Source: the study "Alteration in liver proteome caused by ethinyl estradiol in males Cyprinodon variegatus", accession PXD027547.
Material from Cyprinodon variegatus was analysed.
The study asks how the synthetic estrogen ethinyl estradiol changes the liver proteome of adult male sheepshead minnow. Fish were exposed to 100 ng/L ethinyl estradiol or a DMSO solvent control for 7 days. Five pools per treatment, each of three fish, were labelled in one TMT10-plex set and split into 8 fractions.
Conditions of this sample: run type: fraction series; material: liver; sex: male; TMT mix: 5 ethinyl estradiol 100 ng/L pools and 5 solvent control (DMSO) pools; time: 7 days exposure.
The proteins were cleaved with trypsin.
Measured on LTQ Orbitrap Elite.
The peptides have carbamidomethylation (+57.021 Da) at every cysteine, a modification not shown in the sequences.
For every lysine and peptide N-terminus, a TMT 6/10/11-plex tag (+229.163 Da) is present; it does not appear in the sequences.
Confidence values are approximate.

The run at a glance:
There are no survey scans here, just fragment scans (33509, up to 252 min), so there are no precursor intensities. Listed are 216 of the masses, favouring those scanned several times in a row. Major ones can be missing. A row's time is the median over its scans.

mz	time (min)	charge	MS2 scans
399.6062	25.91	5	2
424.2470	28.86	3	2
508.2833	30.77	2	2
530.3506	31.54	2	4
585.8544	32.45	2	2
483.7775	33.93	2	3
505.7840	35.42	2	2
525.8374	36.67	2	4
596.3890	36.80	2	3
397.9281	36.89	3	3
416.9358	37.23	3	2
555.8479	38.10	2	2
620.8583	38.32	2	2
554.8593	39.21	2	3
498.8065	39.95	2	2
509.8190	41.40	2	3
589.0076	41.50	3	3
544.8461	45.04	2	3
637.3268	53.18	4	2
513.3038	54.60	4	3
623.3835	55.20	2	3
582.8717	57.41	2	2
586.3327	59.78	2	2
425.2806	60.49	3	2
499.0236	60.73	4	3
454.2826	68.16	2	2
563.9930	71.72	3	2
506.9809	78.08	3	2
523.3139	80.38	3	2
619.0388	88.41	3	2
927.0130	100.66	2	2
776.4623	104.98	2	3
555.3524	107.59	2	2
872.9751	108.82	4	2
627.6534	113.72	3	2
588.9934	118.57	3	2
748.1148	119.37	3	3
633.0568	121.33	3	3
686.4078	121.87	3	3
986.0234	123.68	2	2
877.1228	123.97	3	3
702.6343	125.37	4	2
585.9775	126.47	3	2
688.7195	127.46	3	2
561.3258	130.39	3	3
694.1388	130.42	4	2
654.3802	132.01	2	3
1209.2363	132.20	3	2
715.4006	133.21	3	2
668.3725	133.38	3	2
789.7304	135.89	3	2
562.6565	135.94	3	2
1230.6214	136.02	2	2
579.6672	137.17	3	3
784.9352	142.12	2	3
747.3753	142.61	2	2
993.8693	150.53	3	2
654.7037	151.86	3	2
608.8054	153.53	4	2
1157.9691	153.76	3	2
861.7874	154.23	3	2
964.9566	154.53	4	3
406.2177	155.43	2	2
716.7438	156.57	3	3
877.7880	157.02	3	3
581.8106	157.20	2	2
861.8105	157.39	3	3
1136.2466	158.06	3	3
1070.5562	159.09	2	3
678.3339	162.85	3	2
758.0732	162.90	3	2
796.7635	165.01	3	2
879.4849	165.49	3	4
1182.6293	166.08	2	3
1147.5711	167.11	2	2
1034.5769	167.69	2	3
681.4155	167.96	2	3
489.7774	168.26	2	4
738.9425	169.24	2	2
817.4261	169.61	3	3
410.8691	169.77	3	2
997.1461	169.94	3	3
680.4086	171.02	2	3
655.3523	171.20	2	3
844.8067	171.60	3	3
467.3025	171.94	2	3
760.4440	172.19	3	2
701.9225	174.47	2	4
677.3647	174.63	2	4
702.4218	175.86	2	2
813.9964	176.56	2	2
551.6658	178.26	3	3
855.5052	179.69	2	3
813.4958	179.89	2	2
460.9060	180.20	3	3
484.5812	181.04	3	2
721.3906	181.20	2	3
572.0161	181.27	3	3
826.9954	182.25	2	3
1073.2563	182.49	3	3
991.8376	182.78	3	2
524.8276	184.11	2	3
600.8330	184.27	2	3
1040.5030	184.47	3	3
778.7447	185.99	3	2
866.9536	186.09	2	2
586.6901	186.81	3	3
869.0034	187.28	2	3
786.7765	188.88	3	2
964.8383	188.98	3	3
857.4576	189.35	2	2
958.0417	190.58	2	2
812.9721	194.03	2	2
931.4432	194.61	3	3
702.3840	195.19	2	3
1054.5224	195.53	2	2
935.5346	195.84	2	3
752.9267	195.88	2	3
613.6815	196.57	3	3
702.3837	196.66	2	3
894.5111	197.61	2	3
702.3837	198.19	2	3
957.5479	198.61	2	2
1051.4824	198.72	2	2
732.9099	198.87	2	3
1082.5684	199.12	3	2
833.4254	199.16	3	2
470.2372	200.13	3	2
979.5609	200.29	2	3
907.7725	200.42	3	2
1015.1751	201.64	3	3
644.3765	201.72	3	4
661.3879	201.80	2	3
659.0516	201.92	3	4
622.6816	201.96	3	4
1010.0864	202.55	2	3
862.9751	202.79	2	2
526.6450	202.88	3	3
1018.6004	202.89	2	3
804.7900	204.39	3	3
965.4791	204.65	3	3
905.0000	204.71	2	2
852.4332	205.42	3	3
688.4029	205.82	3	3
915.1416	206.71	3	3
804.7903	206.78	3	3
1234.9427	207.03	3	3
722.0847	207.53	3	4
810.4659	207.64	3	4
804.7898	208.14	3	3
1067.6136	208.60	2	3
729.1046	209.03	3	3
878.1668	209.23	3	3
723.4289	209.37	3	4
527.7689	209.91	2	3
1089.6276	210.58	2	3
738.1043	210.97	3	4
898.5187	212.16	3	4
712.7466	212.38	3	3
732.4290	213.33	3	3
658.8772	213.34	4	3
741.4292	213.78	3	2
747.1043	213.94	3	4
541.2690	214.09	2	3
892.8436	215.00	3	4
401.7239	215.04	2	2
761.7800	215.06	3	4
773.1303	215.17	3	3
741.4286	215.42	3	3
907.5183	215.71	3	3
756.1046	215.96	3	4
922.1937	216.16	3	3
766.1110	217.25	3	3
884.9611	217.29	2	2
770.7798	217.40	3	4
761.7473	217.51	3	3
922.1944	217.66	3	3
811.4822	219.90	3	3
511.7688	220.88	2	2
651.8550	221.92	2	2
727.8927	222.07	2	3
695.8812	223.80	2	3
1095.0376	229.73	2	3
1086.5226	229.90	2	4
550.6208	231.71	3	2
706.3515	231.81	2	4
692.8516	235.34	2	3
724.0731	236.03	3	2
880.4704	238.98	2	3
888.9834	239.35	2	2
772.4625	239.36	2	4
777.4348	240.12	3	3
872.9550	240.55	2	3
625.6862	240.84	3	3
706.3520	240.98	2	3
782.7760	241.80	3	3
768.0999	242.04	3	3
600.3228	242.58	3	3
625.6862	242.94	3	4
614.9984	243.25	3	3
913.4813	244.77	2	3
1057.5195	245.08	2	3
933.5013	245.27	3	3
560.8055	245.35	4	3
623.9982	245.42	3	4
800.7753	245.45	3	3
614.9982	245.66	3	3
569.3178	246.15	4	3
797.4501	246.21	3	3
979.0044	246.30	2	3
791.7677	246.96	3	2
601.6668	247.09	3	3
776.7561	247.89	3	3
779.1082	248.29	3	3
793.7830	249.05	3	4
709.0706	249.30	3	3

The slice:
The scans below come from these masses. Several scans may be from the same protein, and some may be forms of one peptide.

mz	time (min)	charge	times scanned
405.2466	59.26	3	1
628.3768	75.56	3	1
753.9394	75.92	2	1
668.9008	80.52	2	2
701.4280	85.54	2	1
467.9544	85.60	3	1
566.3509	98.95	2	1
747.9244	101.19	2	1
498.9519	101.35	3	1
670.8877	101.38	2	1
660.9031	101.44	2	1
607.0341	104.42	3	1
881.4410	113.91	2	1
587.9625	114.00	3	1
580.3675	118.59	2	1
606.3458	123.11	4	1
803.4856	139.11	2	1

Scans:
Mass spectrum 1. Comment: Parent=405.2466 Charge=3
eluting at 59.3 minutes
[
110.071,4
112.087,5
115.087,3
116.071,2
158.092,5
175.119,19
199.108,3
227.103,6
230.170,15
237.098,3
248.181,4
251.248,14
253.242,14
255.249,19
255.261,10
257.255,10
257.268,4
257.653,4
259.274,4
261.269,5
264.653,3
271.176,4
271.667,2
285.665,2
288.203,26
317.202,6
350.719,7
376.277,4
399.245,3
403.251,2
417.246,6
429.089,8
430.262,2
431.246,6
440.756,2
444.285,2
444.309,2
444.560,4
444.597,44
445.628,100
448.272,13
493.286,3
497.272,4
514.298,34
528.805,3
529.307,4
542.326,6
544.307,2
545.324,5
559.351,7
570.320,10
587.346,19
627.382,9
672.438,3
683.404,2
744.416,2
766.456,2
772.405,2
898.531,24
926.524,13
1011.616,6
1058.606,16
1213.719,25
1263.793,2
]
Ion assignments:
* 175.119 = y1
* 288.203 = y2
* 417.246 = y3
* 514.298 = y4
* 257.653 = y4^2+
* 627.382 = y5
* 317.202 = b1
* 431.246 = b2
* 587.346 = b3
* 350.719 = b4^2+
* 399.245 = b5^2+
* 926.524 = b6
* 158.092 = y1-NH3
* 271.176 = y2-NH3
* 497.272 = y4-NH3
* 766.456 = y6-NH3
* 440.756 = y7-NH3^2+
* 570.320 = b3-NH3
* 285.665 = b3-NH3^2+
* 683.404 = b4-NH3
* 403.251 = a2
* 559.351 = a3
* 898.531 = a6
* 1213.719 = prec
* 112.087 = Imm-R-NH3
* 230.170 = tag ion
Putative peptide: SNRLPELR (99%)
From: Medium-chain acyl-CoA ligase ACSF2, mitochondrial (A0A3Q2E2I4)

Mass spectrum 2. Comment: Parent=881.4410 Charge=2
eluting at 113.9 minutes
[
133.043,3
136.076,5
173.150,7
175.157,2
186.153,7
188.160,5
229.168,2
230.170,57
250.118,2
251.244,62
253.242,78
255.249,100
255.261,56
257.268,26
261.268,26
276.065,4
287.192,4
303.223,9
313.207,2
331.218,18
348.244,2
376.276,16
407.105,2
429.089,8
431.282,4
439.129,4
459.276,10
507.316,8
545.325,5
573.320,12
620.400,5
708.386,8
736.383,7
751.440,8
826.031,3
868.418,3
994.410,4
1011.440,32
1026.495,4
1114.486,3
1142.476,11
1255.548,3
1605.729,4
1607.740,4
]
Ion assignments:
* 376.276 = y1
* 507.316 = y2
* 620.400 = y3
* 751.440 = y4
* 1026.495 = y6
* 331.218 = b1
* 459.276 = b2
* 573.320 = b3
* 736.383 = b4
* 1011.440 = b6
* 1142.476 = b7
* 994.410 = b6-NH3
* 303.223 = a1
* 431.282 = a2
* 545.325 = a3
* 708.386 = a4
* 1114.486 = a7
* 407.105 = internal CDM
* 439.129 = internal YCD
* 133.043 = Imm-C(cam)
* 136.076 = Imm-Y
* 230.170 = tag ion
Putative peptide: TQNYCDMLMK (99%)
From: Medium-chain acyl-CoA ligase ACSF2, mitochondrial (A0A3Q2E2I4)

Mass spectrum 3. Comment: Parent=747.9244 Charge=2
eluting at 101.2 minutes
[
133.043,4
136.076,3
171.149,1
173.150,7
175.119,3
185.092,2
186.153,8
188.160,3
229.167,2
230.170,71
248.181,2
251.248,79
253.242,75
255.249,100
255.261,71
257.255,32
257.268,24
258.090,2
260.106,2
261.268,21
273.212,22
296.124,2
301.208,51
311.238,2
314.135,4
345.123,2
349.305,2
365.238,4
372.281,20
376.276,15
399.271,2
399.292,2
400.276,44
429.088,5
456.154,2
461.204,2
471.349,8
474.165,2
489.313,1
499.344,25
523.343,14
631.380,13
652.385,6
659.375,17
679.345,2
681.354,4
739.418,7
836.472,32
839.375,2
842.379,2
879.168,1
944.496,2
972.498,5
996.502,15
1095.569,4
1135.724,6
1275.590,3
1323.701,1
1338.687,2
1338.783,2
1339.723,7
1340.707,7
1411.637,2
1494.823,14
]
Ion assignments:
* 376.276 = y1
* 523.343 = y2
* 652.385 = y3
* 739.418 = y4
* 836.472 = y5
* 996.502 = y6
* 1095.569 = y7
* 301.208 = b1
* 400.276 = b2
* 499.344 = b3
* 659.375 = b4
* 972.498 = b7
* 273.212 = a1
* 372.281 = a2
* 471.349 = a3
* 631.380 = a4
* 296.124 = internal PSE-H2O
* 314.135 = internal PSE
* 345.123 = internal CPS
* 461.204 = internal PSEF
* 474.165 = internal CPSE
* 133.043 = Imm-C(cam)
* 230.170 = tag ion
Putative peptide: AVVCPSEFK (99%)
From: Medium-chain acyl-CoA ligase ACSF2, mitochondrial (A0A3Q2E2I4)

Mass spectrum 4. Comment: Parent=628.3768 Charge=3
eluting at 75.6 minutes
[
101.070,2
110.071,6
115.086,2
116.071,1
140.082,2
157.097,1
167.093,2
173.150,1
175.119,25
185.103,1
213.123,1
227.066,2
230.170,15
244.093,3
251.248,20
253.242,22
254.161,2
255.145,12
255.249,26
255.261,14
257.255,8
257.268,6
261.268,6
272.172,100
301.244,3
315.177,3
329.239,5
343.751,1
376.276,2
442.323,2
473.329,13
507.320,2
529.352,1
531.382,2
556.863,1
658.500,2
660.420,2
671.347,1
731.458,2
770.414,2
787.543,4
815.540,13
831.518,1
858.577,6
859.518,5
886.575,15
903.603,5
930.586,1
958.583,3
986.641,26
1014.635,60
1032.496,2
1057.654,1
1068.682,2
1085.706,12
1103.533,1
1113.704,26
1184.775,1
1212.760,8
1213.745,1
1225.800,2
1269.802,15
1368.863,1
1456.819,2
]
Ion assignments:
* 175.119 = y1
* 272.172 = y2
* 671.347 = y6
* 770.414 = y7
* 329.239 = b1
* 343.751 = b2^2+
* 815.540 = b3
* 886.575 = b4
* 1014.635 = b5
* 1113.704 = b6
* 1269.802 = b8
* 1368.863 = b9
* 254.161 = y2-H2O
* 255.145 = y2-NH3
* 301.244 = a1
* 658.500 = a2
* 787.543 = a3
* 858.577 = a4
* 986.641 = a5
* 1085.706 = a6
* 157.097 = internal VG
* 244.093 = internal QD
* 101.070 = Imm-Q
* 230.170 = tag ion
Putative peptide: VKEAQVVGVQDPR (99%)
From: Medium-chain acyl-CoA ligase ACSF2, mitochondrial (A0A3Q2E2I4)

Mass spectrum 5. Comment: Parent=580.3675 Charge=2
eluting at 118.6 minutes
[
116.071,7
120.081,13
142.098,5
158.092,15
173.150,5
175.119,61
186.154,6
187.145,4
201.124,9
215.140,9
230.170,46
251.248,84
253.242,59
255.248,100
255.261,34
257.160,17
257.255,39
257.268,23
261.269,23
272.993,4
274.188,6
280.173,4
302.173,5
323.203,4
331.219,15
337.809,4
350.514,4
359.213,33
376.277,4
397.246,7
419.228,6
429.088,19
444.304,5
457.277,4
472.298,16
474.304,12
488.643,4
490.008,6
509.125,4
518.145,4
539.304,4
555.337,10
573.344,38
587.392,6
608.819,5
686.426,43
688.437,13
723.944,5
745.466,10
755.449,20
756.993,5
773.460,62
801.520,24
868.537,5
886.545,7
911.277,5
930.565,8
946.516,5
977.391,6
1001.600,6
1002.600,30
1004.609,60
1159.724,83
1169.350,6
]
Ion assignments:
* 175.119 = y1
* 274.188 = y2
* 474.304 = y4
* 587.392 = y5
* 688.437 = y6
* 801.520 = y7
* 359.213 = b1
* 472.298 = b2
* 573.344 = b3
* 686.426 = b4
* 773.460 = b5
* 886.545 = b6
* 158.092 = y1-NH3
* 257.160 = y2-NH3
* 457.277 = y4-NH3
* 555.337 = b3-H2O
* 755.449 = b5-H2O
* 868.537 = b6-H2O
* 331.219 = a1
* 444.304 = a2
* 745.466 = a5
* 1159.724 = prec
* 302.173 = internal TLS
* 230.170 = tag ion
Putative peptide: ELTLSLVR (99%)
From: (S)-2-hydroxy-acid oxidase (A0A3Q2CDN7)

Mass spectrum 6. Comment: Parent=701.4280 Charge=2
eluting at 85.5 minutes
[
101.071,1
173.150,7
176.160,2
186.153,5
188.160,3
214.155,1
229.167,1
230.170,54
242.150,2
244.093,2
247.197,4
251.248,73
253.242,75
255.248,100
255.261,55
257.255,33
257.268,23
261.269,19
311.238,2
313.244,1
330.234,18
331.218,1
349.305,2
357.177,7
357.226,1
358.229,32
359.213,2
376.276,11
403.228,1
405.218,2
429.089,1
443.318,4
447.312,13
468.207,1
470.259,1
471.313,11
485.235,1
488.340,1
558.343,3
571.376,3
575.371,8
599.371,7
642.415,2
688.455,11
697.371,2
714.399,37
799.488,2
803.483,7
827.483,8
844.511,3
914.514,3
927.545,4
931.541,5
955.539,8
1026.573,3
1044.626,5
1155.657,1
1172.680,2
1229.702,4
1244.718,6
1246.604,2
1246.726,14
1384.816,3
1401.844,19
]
Ion assignments:
* 376.276 = y1
* 447.312 = y2
* 575.371 = y3
* 688.455 = y4
* 803.483 = y5
* 931.541 = y6
* 1044.626 = y7
* 358.229 = b1
* 471.313 = b2
* 599.371 = b3
* 714.399 = b4
* 827.483 = b5
* 955.539 = b6
* 1026.573 = b7
* 558.343 = y3-NH3
* 914.514 = y6-NH3
* 697.371 = b4-NH3
* 330.234 = a1
* 443.318 = a2
* 571.376 = a3
* 799.488 = a5
* 927.545 = a6
* 1401.844 = prec
* 357.177 = internal LQD
* 470.259 = internal LQDL
* 485.235 = internal QDLQ
* 101.071 = Imm-Q
* 230.170 = tag ion
Putative peptide: QLQDLQAK (99%)
From: Medium-chain acyl-CoA ligase ACSF2, mitochondrial (A0A3Q2E2I4)

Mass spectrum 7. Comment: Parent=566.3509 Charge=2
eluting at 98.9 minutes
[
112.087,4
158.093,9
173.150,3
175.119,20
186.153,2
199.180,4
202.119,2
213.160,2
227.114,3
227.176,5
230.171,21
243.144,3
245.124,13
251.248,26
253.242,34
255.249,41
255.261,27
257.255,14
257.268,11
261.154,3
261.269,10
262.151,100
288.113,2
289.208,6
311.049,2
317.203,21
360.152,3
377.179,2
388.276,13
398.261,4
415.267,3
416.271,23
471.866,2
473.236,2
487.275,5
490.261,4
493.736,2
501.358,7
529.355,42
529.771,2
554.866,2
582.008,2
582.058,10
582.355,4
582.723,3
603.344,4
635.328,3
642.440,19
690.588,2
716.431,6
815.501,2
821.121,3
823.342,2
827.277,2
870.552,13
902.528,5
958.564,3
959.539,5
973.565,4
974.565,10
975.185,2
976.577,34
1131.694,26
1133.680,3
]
Ion assignments:
* 175.119 = y1
* 262.151 = y2
* 377.179 = y3
* 490.261 = y4
* 603.344 = y5
* 716.431 = y6
* 815.501 = y7
* 317.203 = b1
* 416.271 = b2
* 529.355 = b3
* 642.440 = b4
* 870.552 = b6
* 158.093 = y1-NH3
* 245.124 = y2-NH3
* 360.152 = y3-NH3
* 473.236 = y4-NH3
* 398.261 = b2-H2O
* 289.208 = a1
* 388.276 = a2
* 501.358 = a3
* 1131.694 = prec
* 199.180 = internal II-CO
* 213.160 = internal VI
* 227.176 = internal II
* 112.087 = Imm-R-NH3
* 230.171 = tag ion
Putative peptide: SVIILDSR (99%)
From: Medium-chain acyl-CoA ligase ACSF2, mitochondrial (A0A3Q2E2I4)

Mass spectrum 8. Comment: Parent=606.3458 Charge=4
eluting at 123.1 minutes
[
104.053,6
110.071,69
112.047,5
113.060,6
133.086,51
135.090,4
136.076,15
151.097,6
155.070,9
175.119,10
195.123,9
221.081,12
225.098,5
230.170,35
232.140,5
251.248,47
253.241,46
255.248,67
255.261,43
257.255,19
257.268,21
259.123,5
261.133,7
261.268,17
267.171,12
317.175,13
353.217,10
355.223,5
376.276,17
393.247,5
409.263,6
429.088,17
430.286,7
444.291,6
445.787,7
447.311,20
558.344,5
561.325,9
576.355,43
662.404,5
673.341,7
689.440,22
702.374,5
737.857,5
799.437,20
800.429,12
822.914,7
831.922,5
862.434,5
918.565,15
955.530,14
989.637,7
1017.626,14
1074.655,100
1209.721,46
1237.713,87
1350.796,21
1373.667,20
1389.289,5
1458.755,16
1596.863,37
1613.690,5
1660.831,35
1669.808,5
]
Ion assignments:
* 376.276 = y1
* 447.311 = y2
* 576.355 = y3
* 689.440 = y4
* 409.263 = b3^2+
* 918.565 = b4
* 1017.626 = b5
* 1074.655 = b6
* 1237.713 = b7
* 1350.796 = b8
* 1596.863 = b10
* 430.286 = y2-NH3
* 558.344 = y3-H2O
* 989.637 = a5
* 1209.721 = a7
* 104.053 = Imm-M
* 110.071 = Imm-H
* 136.076 = Imm-Y
* 230.170 = tag ion
Putative peptide: KTETVGYIMDHIEAK (99%)
From: Medium-chain acyl-CoA ligase ACSF2, mitochondrial (A0A3Q2E2I4)

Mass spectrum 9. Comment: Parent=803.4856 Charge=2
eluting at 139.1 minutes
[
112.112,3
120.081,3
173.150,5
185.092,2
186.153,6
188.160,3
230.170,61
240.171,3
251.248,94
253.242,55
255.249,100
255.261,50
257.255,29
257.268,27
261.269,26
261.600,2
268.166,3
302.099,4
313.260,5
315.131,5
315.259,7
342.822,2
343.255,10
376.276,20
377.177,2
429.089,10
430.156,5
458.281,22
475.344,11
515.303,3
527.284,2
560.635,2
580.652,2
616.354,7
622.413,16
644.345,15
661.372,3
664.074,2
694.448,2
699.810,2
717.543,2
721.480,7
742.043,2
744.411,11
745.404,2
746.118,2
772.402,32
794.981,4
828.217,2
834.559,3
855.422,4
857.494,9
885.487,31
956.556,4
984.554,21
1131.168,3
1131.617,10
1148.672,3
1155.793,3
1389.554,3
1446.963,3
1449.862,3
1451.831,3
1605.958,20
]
Ion assignments:
* 376.276 = y1
* 475.344 = y2
* 622.413 = y3
* 721.480 = y4
* 834.559 = y5
* 343.255 = b1
* 458.281 = b2
* 515.303 = b3
* 644.345 = b4
* 772.402 = b5
* 885.487 = b6
* 984.554 = b7
* 1131.617 = b8
* 315.259 = a1
* 616.354 = a4
* 744.411 = a5
* 857.494 = a6
* 956.556 = a7
* 1605.958 = prec
* 302.099 = internal DGE
* 315.131 = internal GEQ
* 430.156 = internal DGEQ
* 120.081 = Imm-F
* 230.170 = tag ion
Putative peptide: LDGEQLVFVK (99%)
From: Paraoxonase (A0A3Q2CMT1)

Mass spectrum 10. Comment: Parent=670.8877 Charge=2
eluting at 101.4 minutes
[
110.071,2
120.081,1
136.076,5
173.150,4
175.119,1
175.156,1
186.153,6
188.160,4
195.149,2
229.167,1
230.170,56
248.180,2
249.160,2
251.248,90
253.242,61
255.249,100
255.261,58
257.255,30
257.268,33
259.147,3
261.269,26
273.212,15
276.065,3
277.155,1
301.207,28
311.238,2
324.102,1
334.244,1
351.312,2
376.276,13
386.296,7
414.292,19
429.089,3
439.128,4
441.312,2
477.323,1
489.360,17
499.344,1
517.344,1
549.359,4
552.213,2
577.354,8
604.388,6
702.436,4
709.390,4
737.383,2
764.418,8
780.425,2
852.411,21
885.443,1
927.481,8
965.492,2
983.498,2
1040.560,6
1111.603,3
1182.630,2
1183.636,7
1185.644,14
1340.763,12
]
Ion assignments:
* 376.276 = y1
* 489.360 = y2
* 604.388 = y3
* 764.418 = y4
* 927.481 = y5
* 1040.560 = y6
* 301.207 = b1
* 414.292 = b2
* 577.354 = b3
* 737.383 = b4
* 852.411 = b5
* 965.492 = b6
* 273.212 = a1
* 386.296 = a2
* 549.359 = a3
* 709.390 = a4
* 1340.763 = prec
* 439.128 = internal YCD
* 552.213 = internal LYCD
* 136.076 = Imm-Y
* 230.170 = tag ion
Putative peptide: ALYCDLK (99%)
From: Paraoxonase (A0A3Q2CMT1)

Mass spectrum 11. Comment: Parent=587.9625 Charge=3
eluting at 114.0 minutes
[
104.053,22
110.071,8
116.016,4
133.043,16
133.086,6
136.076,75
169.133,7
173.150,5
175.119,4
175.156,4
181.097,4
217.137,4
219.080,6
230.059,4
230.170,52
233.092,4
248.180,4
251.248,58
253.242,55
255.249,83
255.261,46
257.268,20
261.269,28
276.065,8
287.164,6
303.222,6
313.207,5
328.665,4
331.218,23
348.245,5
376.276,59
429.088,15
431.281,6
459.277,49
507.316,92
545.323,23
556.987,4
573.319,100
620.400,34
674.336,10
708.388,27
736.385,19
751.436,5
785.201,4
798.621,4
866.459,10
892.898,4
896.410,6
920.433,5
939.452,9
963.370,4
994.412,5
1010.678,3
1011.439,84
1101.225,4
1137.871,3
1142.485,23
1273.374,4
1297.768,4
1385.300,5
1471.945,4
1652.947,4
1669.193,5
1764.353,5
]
The same neutral mass as scan 2, in a different charge state and at about the same time. Recurring here: scan 2's b3, b4, b6, b7, y1, y2, y3 and y4.
Ion assignments:
* 376.276 = y1
* 507.316 = y2
* 620.400 = y3
* 751.436 = y4
* 866.459 = y5
* 331.218 = b1
* 459.277 = b2
* 573.319 = b3
* 736.385 = b4
* 896.410 = b5
* 1011.439 = b6
* 1142.485 = b7
* 994.412 = b6-NH3
* 303.222 = a1
* 431.281 = a2
* 545.323 = a3
* 708.388 = a4
* 276.065 = internal CD
* 104.053 = Imm-M
* 133.043 = Imm-C(cam)
* 136.076 = Imm-Y
* 230.170 = tag ion
Putative peptide: TQNYCDMLMK (99%)
From: Medium-chain acyl-CoA ligase ACSF2, mitochondrial (A0A3Q2E2I4)

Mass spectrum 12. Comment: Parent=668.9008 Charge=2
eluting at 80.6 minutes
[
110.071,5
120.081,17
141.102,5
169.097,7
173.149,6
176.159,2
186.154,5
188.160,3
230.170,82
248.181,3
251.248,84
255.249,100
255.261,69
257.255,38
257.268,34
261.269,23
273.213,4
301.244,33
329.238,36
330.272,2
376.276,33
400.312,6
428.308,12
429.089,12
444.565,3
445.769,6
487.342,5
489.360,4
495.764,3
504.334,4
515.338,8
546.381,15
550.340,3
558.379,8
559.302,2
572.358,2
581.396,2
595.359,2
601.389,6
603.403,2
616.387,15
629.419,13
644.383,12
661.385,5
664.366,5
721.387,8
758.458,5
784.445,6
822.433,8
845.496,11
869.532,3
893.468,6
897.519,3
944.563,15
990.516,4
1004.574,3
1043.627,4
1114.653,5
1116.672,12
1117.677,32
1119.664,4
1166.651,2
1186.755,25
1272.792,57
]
Ion assignments:
* 376.276 = y1
* 489.360 = y2
* 546.381 = y3
* 329.238 = b1
* 428.308 = b2
* 515.338 = b3
* 644.383 = b4
* 629.419 = y4-CH4SO
* 758.458 = y5-CH4SO
* 845.496 = y6-CH4SO
* 944.563 = y7-CH4SO
* 784.445 = b6-CH4SO
* 897.519 = b7-CH4SO
* 301.244 = a1
* 400.312 = a2
* 487.342 = a3
* 616.387 = a4
* 230.170 = tag ion
Putative peptide: VVSEM(+15.99)GIK (99%)
From: Medium-chain acyl-CoA ligase ACSF2, mitochondrial (A0A3Q2E2I4)

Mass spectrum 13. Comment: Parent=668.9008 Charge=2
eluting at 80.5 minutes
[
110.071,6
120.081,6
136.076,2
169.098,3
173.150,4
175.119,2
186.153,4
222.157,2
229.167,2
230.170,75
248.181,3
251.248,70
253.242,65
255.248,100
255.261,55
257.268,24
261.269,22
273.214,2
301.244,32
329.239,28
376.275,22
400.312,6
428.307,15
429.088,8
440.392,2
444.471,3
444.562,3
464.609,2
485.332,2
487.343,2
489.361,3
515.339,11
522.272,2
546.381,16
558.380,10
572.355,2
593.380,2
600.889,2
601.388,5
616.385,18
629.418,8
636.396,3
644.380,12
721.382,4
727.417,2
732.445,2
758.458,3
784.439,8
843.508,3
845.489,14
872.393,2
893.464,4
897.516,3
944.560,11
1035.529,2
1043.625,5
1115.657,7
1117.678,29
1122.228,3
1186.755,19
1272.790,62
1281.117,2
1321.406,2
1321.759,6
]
The same precursor as scan 12 and at about the same time. Recurring here: scan 12's b1, b2, b3, b4, y1, y2 and y3.
Ion assignments:
* 376.275 = y1
* 489.361 = y2
* 546.381 = y3
* 329.239 = b1
* 428.307 = b2
* 515.339 = b3
* 644.380 = b4
* 629.418 = y4-CH4SO
* 758.458 = y5-CH4SO
* 845.489 = y6-CH4SO
* 944.560 = y7-CH4SO
* 727.417 = b5-CH4SO
* 784.439 = b6-CH4SO
* 301.244 = a1
* 400.312 = a2
* 487.343 = a3
* 616.385 = a4
* 230.170 = tag ion
Putative peptide: VVSEM(+15.99)GIK (99%)
From: Medium-chain acyl-CoA ligase ACSF2, mitochondrial (A0A3Q2E2I4)

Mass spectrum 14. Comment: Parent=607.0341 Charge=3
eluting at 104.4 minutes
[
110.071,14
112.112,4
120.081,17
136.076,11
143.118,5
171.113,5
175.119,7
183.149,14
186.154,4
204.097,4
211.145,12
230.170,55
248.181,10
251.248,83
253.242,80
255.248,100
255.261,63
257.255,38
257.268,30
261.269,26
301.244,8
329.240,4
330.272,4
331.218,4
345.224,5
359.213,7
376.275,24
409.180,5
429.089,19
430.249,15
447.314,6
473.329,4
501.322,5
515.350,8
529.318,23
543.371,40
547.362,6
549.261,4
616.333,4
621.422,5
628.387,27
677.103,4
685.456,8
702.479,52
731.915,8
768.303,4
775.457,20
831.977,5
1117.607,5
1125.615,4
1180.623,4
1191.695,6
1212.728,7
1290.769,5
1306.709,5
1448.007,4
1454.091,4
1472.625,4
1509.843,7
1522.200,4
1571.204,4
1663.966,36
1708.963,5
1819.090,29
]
Ion assignments:
* 376.275 = y1
* 702.479 = y4
* 1191.695 = y8
* 1290.769 = y9
* 359.213 = b1
* 430.249 = b2
* 529.318 = b3
* 628.387 = b4
* 775.457 = b5
* 1117.607 = b8
* 515.350 = y2-NH3
* 685.456 = y4-NH3
* 331.218 = a1
* 501.322 = a3
* 1819.090 = prec
* 120.081 = Imm-F
* 230.170 = tag ion
Putative peptide: EAVVFVQDGIRK (99%)
From: Medium-chain acyl-CoA ligase ACSF2, mitochondrial (A0A3Q2E2I4)

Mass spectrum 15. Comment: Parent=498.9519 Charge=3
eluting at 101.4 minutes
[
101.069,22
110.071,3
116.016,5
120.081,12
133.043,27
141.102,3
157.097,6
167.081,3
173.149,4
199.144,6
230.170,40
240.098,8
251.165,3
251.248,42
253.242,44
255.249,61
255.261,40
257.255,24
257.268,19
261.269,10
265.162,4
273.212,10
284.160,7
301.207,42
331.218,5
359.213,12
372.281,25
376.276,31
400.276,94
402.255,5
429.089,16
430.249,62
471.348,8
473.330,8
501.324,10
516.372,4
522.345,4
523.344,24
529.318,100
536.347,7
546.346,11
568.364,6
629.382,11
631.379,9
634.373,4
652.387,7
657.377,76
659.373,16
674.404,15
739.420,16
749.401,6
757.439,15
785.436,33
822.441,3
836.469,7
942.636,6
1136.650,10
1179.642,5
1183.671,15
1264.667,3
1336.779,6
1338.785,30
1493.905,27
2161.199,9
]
The same neutral mass as scan 3, at another charge and at about the same time. The peaks in common include that scan's b1, b2, b4, y1, y2, y3, y4 and y5.
Ion assignments:
* 376.276 = y1
* 523.344 = y2
* 652.387 = y3
* 739.420 = y4
* 836.469 = y5
* 301.207 = b1
* 400.276 = b2
* 659.373 = b4
* 634.373 = y3-H2O
* 273.212 = a1
* 372.281 = a2
* 471.348 = a3
* 631.379 = a4
* 120.081 = Imm-F
* 133.043 = Imm-C(cam)
* 230.170 = tag ion
Putative peptide: AVVCPSEFK (99%)
From: Medium-chain acyl-CoA ligase ACSF2, mitochondrial (A0A3Q2E2I4)

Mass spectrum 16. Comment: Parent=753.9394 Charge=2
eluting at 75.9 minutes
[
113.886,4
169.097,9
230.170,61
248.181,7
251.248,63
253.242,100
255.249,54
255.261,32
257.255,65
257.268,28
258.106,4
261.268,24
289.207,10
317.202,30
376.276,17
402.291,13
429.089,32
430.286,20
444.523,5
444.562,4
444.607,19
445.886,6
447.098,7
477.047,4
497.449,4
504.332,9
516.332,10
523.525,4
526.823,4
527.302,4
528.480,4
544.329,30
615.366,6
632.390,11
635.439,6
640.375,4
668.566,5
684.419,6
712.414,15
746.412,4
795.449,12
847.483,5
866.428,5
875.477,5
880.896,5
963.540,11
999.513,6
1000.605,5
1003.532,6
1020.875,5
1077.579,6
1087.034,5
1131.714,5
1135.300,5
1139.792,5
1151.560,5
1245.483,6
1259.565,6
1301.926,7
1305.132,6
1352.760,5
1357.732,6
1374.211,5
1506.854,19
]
Ion assignments:
* 376.276 = y1
* 504.332 = y2
* 632.390 = y3
* 795.449 = y4
* 963.540 = y6
* 1077.579 = y7
* 317.202 = b1
* 430.286 = b2
* 544.329 = b3
* 712.414 = b5
* 875.477 = b6
* 1003.532 = b7
* 615.366 = y3-NH3
* 527.302 = b3-NH3
* 289.207 = a1
* 402.291 = a2
* 516.332 = a3
* 684.419 = a5
* 847.483 = a6
* 1506.854 = prec
* 230.170 = tag ion
Putative peptide: SLNPAYQQK (99%)
From: Medium-chain acyl-CoA ligase ACSF2, mitochondrial (A0A3Q2E2I4)

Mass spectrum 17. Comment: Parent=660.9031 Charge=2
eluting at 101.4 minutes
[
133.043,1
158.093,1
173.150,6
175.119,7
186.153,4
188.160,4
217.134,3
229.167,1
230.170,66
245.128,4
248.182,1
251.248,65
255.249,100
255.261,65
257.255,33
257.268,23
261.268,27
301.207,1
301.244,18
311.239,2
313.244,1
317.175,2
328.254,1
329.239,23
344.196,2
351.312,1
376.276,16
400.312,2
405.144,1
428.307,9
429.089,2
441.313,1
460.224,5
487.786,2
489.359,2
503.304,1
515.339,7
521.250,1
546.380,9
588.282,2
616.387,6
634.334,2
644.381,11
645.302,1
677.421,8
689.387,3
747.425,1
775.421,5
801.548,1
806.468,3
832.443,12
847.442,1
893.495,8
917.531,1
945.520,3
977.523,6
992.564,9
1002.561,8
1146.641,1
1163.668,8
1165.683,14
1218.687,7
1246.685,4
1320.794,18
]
Relative to scan 12, this peptide measures about 16.00 Da lighter. Recurring here: that scan's b1, b2, b3, b4, y1, y2 and y3.
Ion assignments:
* 376.276 = y1
* 489.359 = y2
* 546.380 = y3
* 677.421 = y4
* 806.468 = y5
* 893.495 = y6
* 992.564 = y7
* 329.239 = b1
* 428.307 = b2
* 515.339 = b3
* 644.381 = b4
* 775.421 = b5
* 832.443 = b6
* 945.520 = b7
* 301.244 = a1
* 400.312 = a2
* 616.387 = a4
* 747.425 = a5
* 917.531 = a7
* 1320.794 = prec
* 405.144 = internal SEMG
* 230.170 = tag ion
Putative peptide: VVSEMGIK (99%)
From: Medium-chain acyl-CoA ligase ACSF2, mitochondrial (A0A3Q2E2I4)
Probably mixed in: DDQGKPFVLSCVR (3+), giving y1 175.119, b2 460.224, y4 521.250, b3 588.282, y5 634.334, b4 645.302, y8 977.523, b5 1002.561, b7 1246.685

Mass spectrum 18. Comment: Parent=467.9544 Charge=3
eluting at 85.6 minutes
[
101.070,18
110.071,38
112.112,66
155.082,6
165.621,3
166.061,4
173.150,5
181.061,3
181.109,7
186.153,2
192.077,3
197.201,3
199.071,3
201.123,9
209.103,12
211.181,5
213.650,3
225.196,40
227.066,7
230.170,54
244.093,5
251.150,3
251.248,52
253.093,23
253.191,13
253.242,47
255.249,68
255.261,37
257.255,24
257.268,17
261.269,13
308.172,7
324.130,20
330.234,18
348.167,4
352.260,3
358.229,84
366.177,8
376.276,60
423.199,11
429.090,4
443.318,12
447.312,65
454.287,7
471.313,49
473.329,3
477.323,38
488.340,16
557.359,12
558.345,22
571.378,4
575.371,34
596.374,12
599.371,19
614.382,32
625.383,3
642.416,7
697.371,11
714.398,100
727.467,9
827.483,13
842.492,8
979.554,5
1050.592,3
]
Same neutral mass as scan 6, in a different charge state and at about the same time. Recurring here: scan 6's b1, b2, b3, b4, b5, y1, y2 and y3.
Ion assignments:
* 376.276 = y1
* 447.312 = y2
* 575.371 = y3
* 358.229 = b1
* 471.313 = b2
* 599.371 = b3
* 714.398 = b4
* 827.483 = b5
* 557.359 = y3-H2O
* 558.345 = y3-NH3
* 454.287 = b2-NH3
* 697.371 = b4-NH3
* 330.234 = a1
* 443.318 = a2
* 571.378 = a3
* 101.070 = Imm-Q
* 230.170 = tag ion
Putative peptide: QLQDLQAK (99%)
From: Medium-chain acyl-CoA ligase ACSF2, mitochondrial (A0A3Q2E2I4)

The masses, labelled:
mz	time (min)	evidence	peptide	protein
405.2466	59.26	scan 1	SNRLPELR	Medium-chain acyl-CoA ligase ACSF2, mitochondrial (A0A3Q2E2I4)
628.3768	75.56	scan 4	VKEAQVVGVQDPR	Medium-chain acyl-CoA ligase ACSF2, mitochondrial (A0A3Q2E2I4)
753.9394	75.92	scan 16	SLNPAYQQK	Medium-chain acyl-CoA ligase ACSF2, mitochondrial (A0A3Q2E2I4)
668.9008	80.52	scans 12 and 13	VVSEM(+15.99)GIK	Medium-chain acyl-CoA ligase ACSF2, mitochondrial (A0A3Q2E2I4)
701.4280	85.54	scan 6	QLQDLQAK	Medium-chain acyl-CoA ligase ACSF2, mitochondrial (A0A3Q2E2I4)
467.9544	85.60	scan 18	QLQDLQAK	Medium-chain acyl-CoA ligase ACSF2, mitochondrial (A0A3Q2E2I4)
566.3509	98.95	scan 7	SVIILDSR	Medium-chain acyl-CoA ligase ACSF2, mitochondrial (A0A3Q2E2I4)
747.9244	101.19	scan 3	AVVCPSEFK	Medium-chain acyl-CoA ligase ACSF2, mitochondrial (A0A3Q2E2I4)
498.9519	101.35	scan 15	AVVCPSEFK	Medium-chain acyl-CoA ligase ACSF2, mitochondrial (A0A3Q2E2I4)
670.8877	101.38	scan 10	ALYCDLK	Paraoxonase (A0A3Q2CMT1)
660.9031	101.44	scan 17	VVSEMGIK	Medium-chain acyl-CoA ligase ACSF2, mitochondrial (A0A3Q2E2I4)
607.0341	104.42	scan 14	EAVVFVQDGIRK	Medium-chain acyl-CoA ligase ACSF2, mitochondrial (A0A3Q2E2I4)
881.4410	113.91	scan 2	TQNYCDMLMK	Medium-chain acyl-CoA ligase ACSF2, mitochondrial (A0A3Q2E2I4)
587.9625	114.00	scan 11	TQNYCDMLMK	Medium-chain acyl-CoA ligase ACSF2, mitochondrial (A0A3Q2E2I4)
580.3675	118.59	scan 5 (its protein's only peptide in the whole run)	ELTLSLVR	(S)-2-hydroxy-acid oxidase (A0A3Q2CDN7) (rests on one peptide)
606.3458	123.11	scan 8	KTETVGYIMDHIEAK	Medium-chain acyl-CoA ligase ACSF2, mitochondrial (A0A3Q2E2I4)
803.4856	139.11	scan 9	LDGEQLVFVK	Paraoxonase (A0A3Q2CMT1)

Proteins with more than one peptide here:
- Scans 1, 2, 3, 4, 6, 7, 8, 11, 12, 13, 14, 15, 16, 17 and 18: 10 peptides of Medium-chain acyl-CoA ligase ACSF2, mitochondrial (A0A3Q2E2I4). These scans cover residues 87-98, 151-159, 172-190, 205-220, 241-248, 390-397, 424-438 and 530-542 of its 609 residues.
- Scans 9 and 10: 2 peptides of Paraoxonase (A0A3Q2CMT1). These scans cover residues 252-261 and 351-357 of its 357 residues.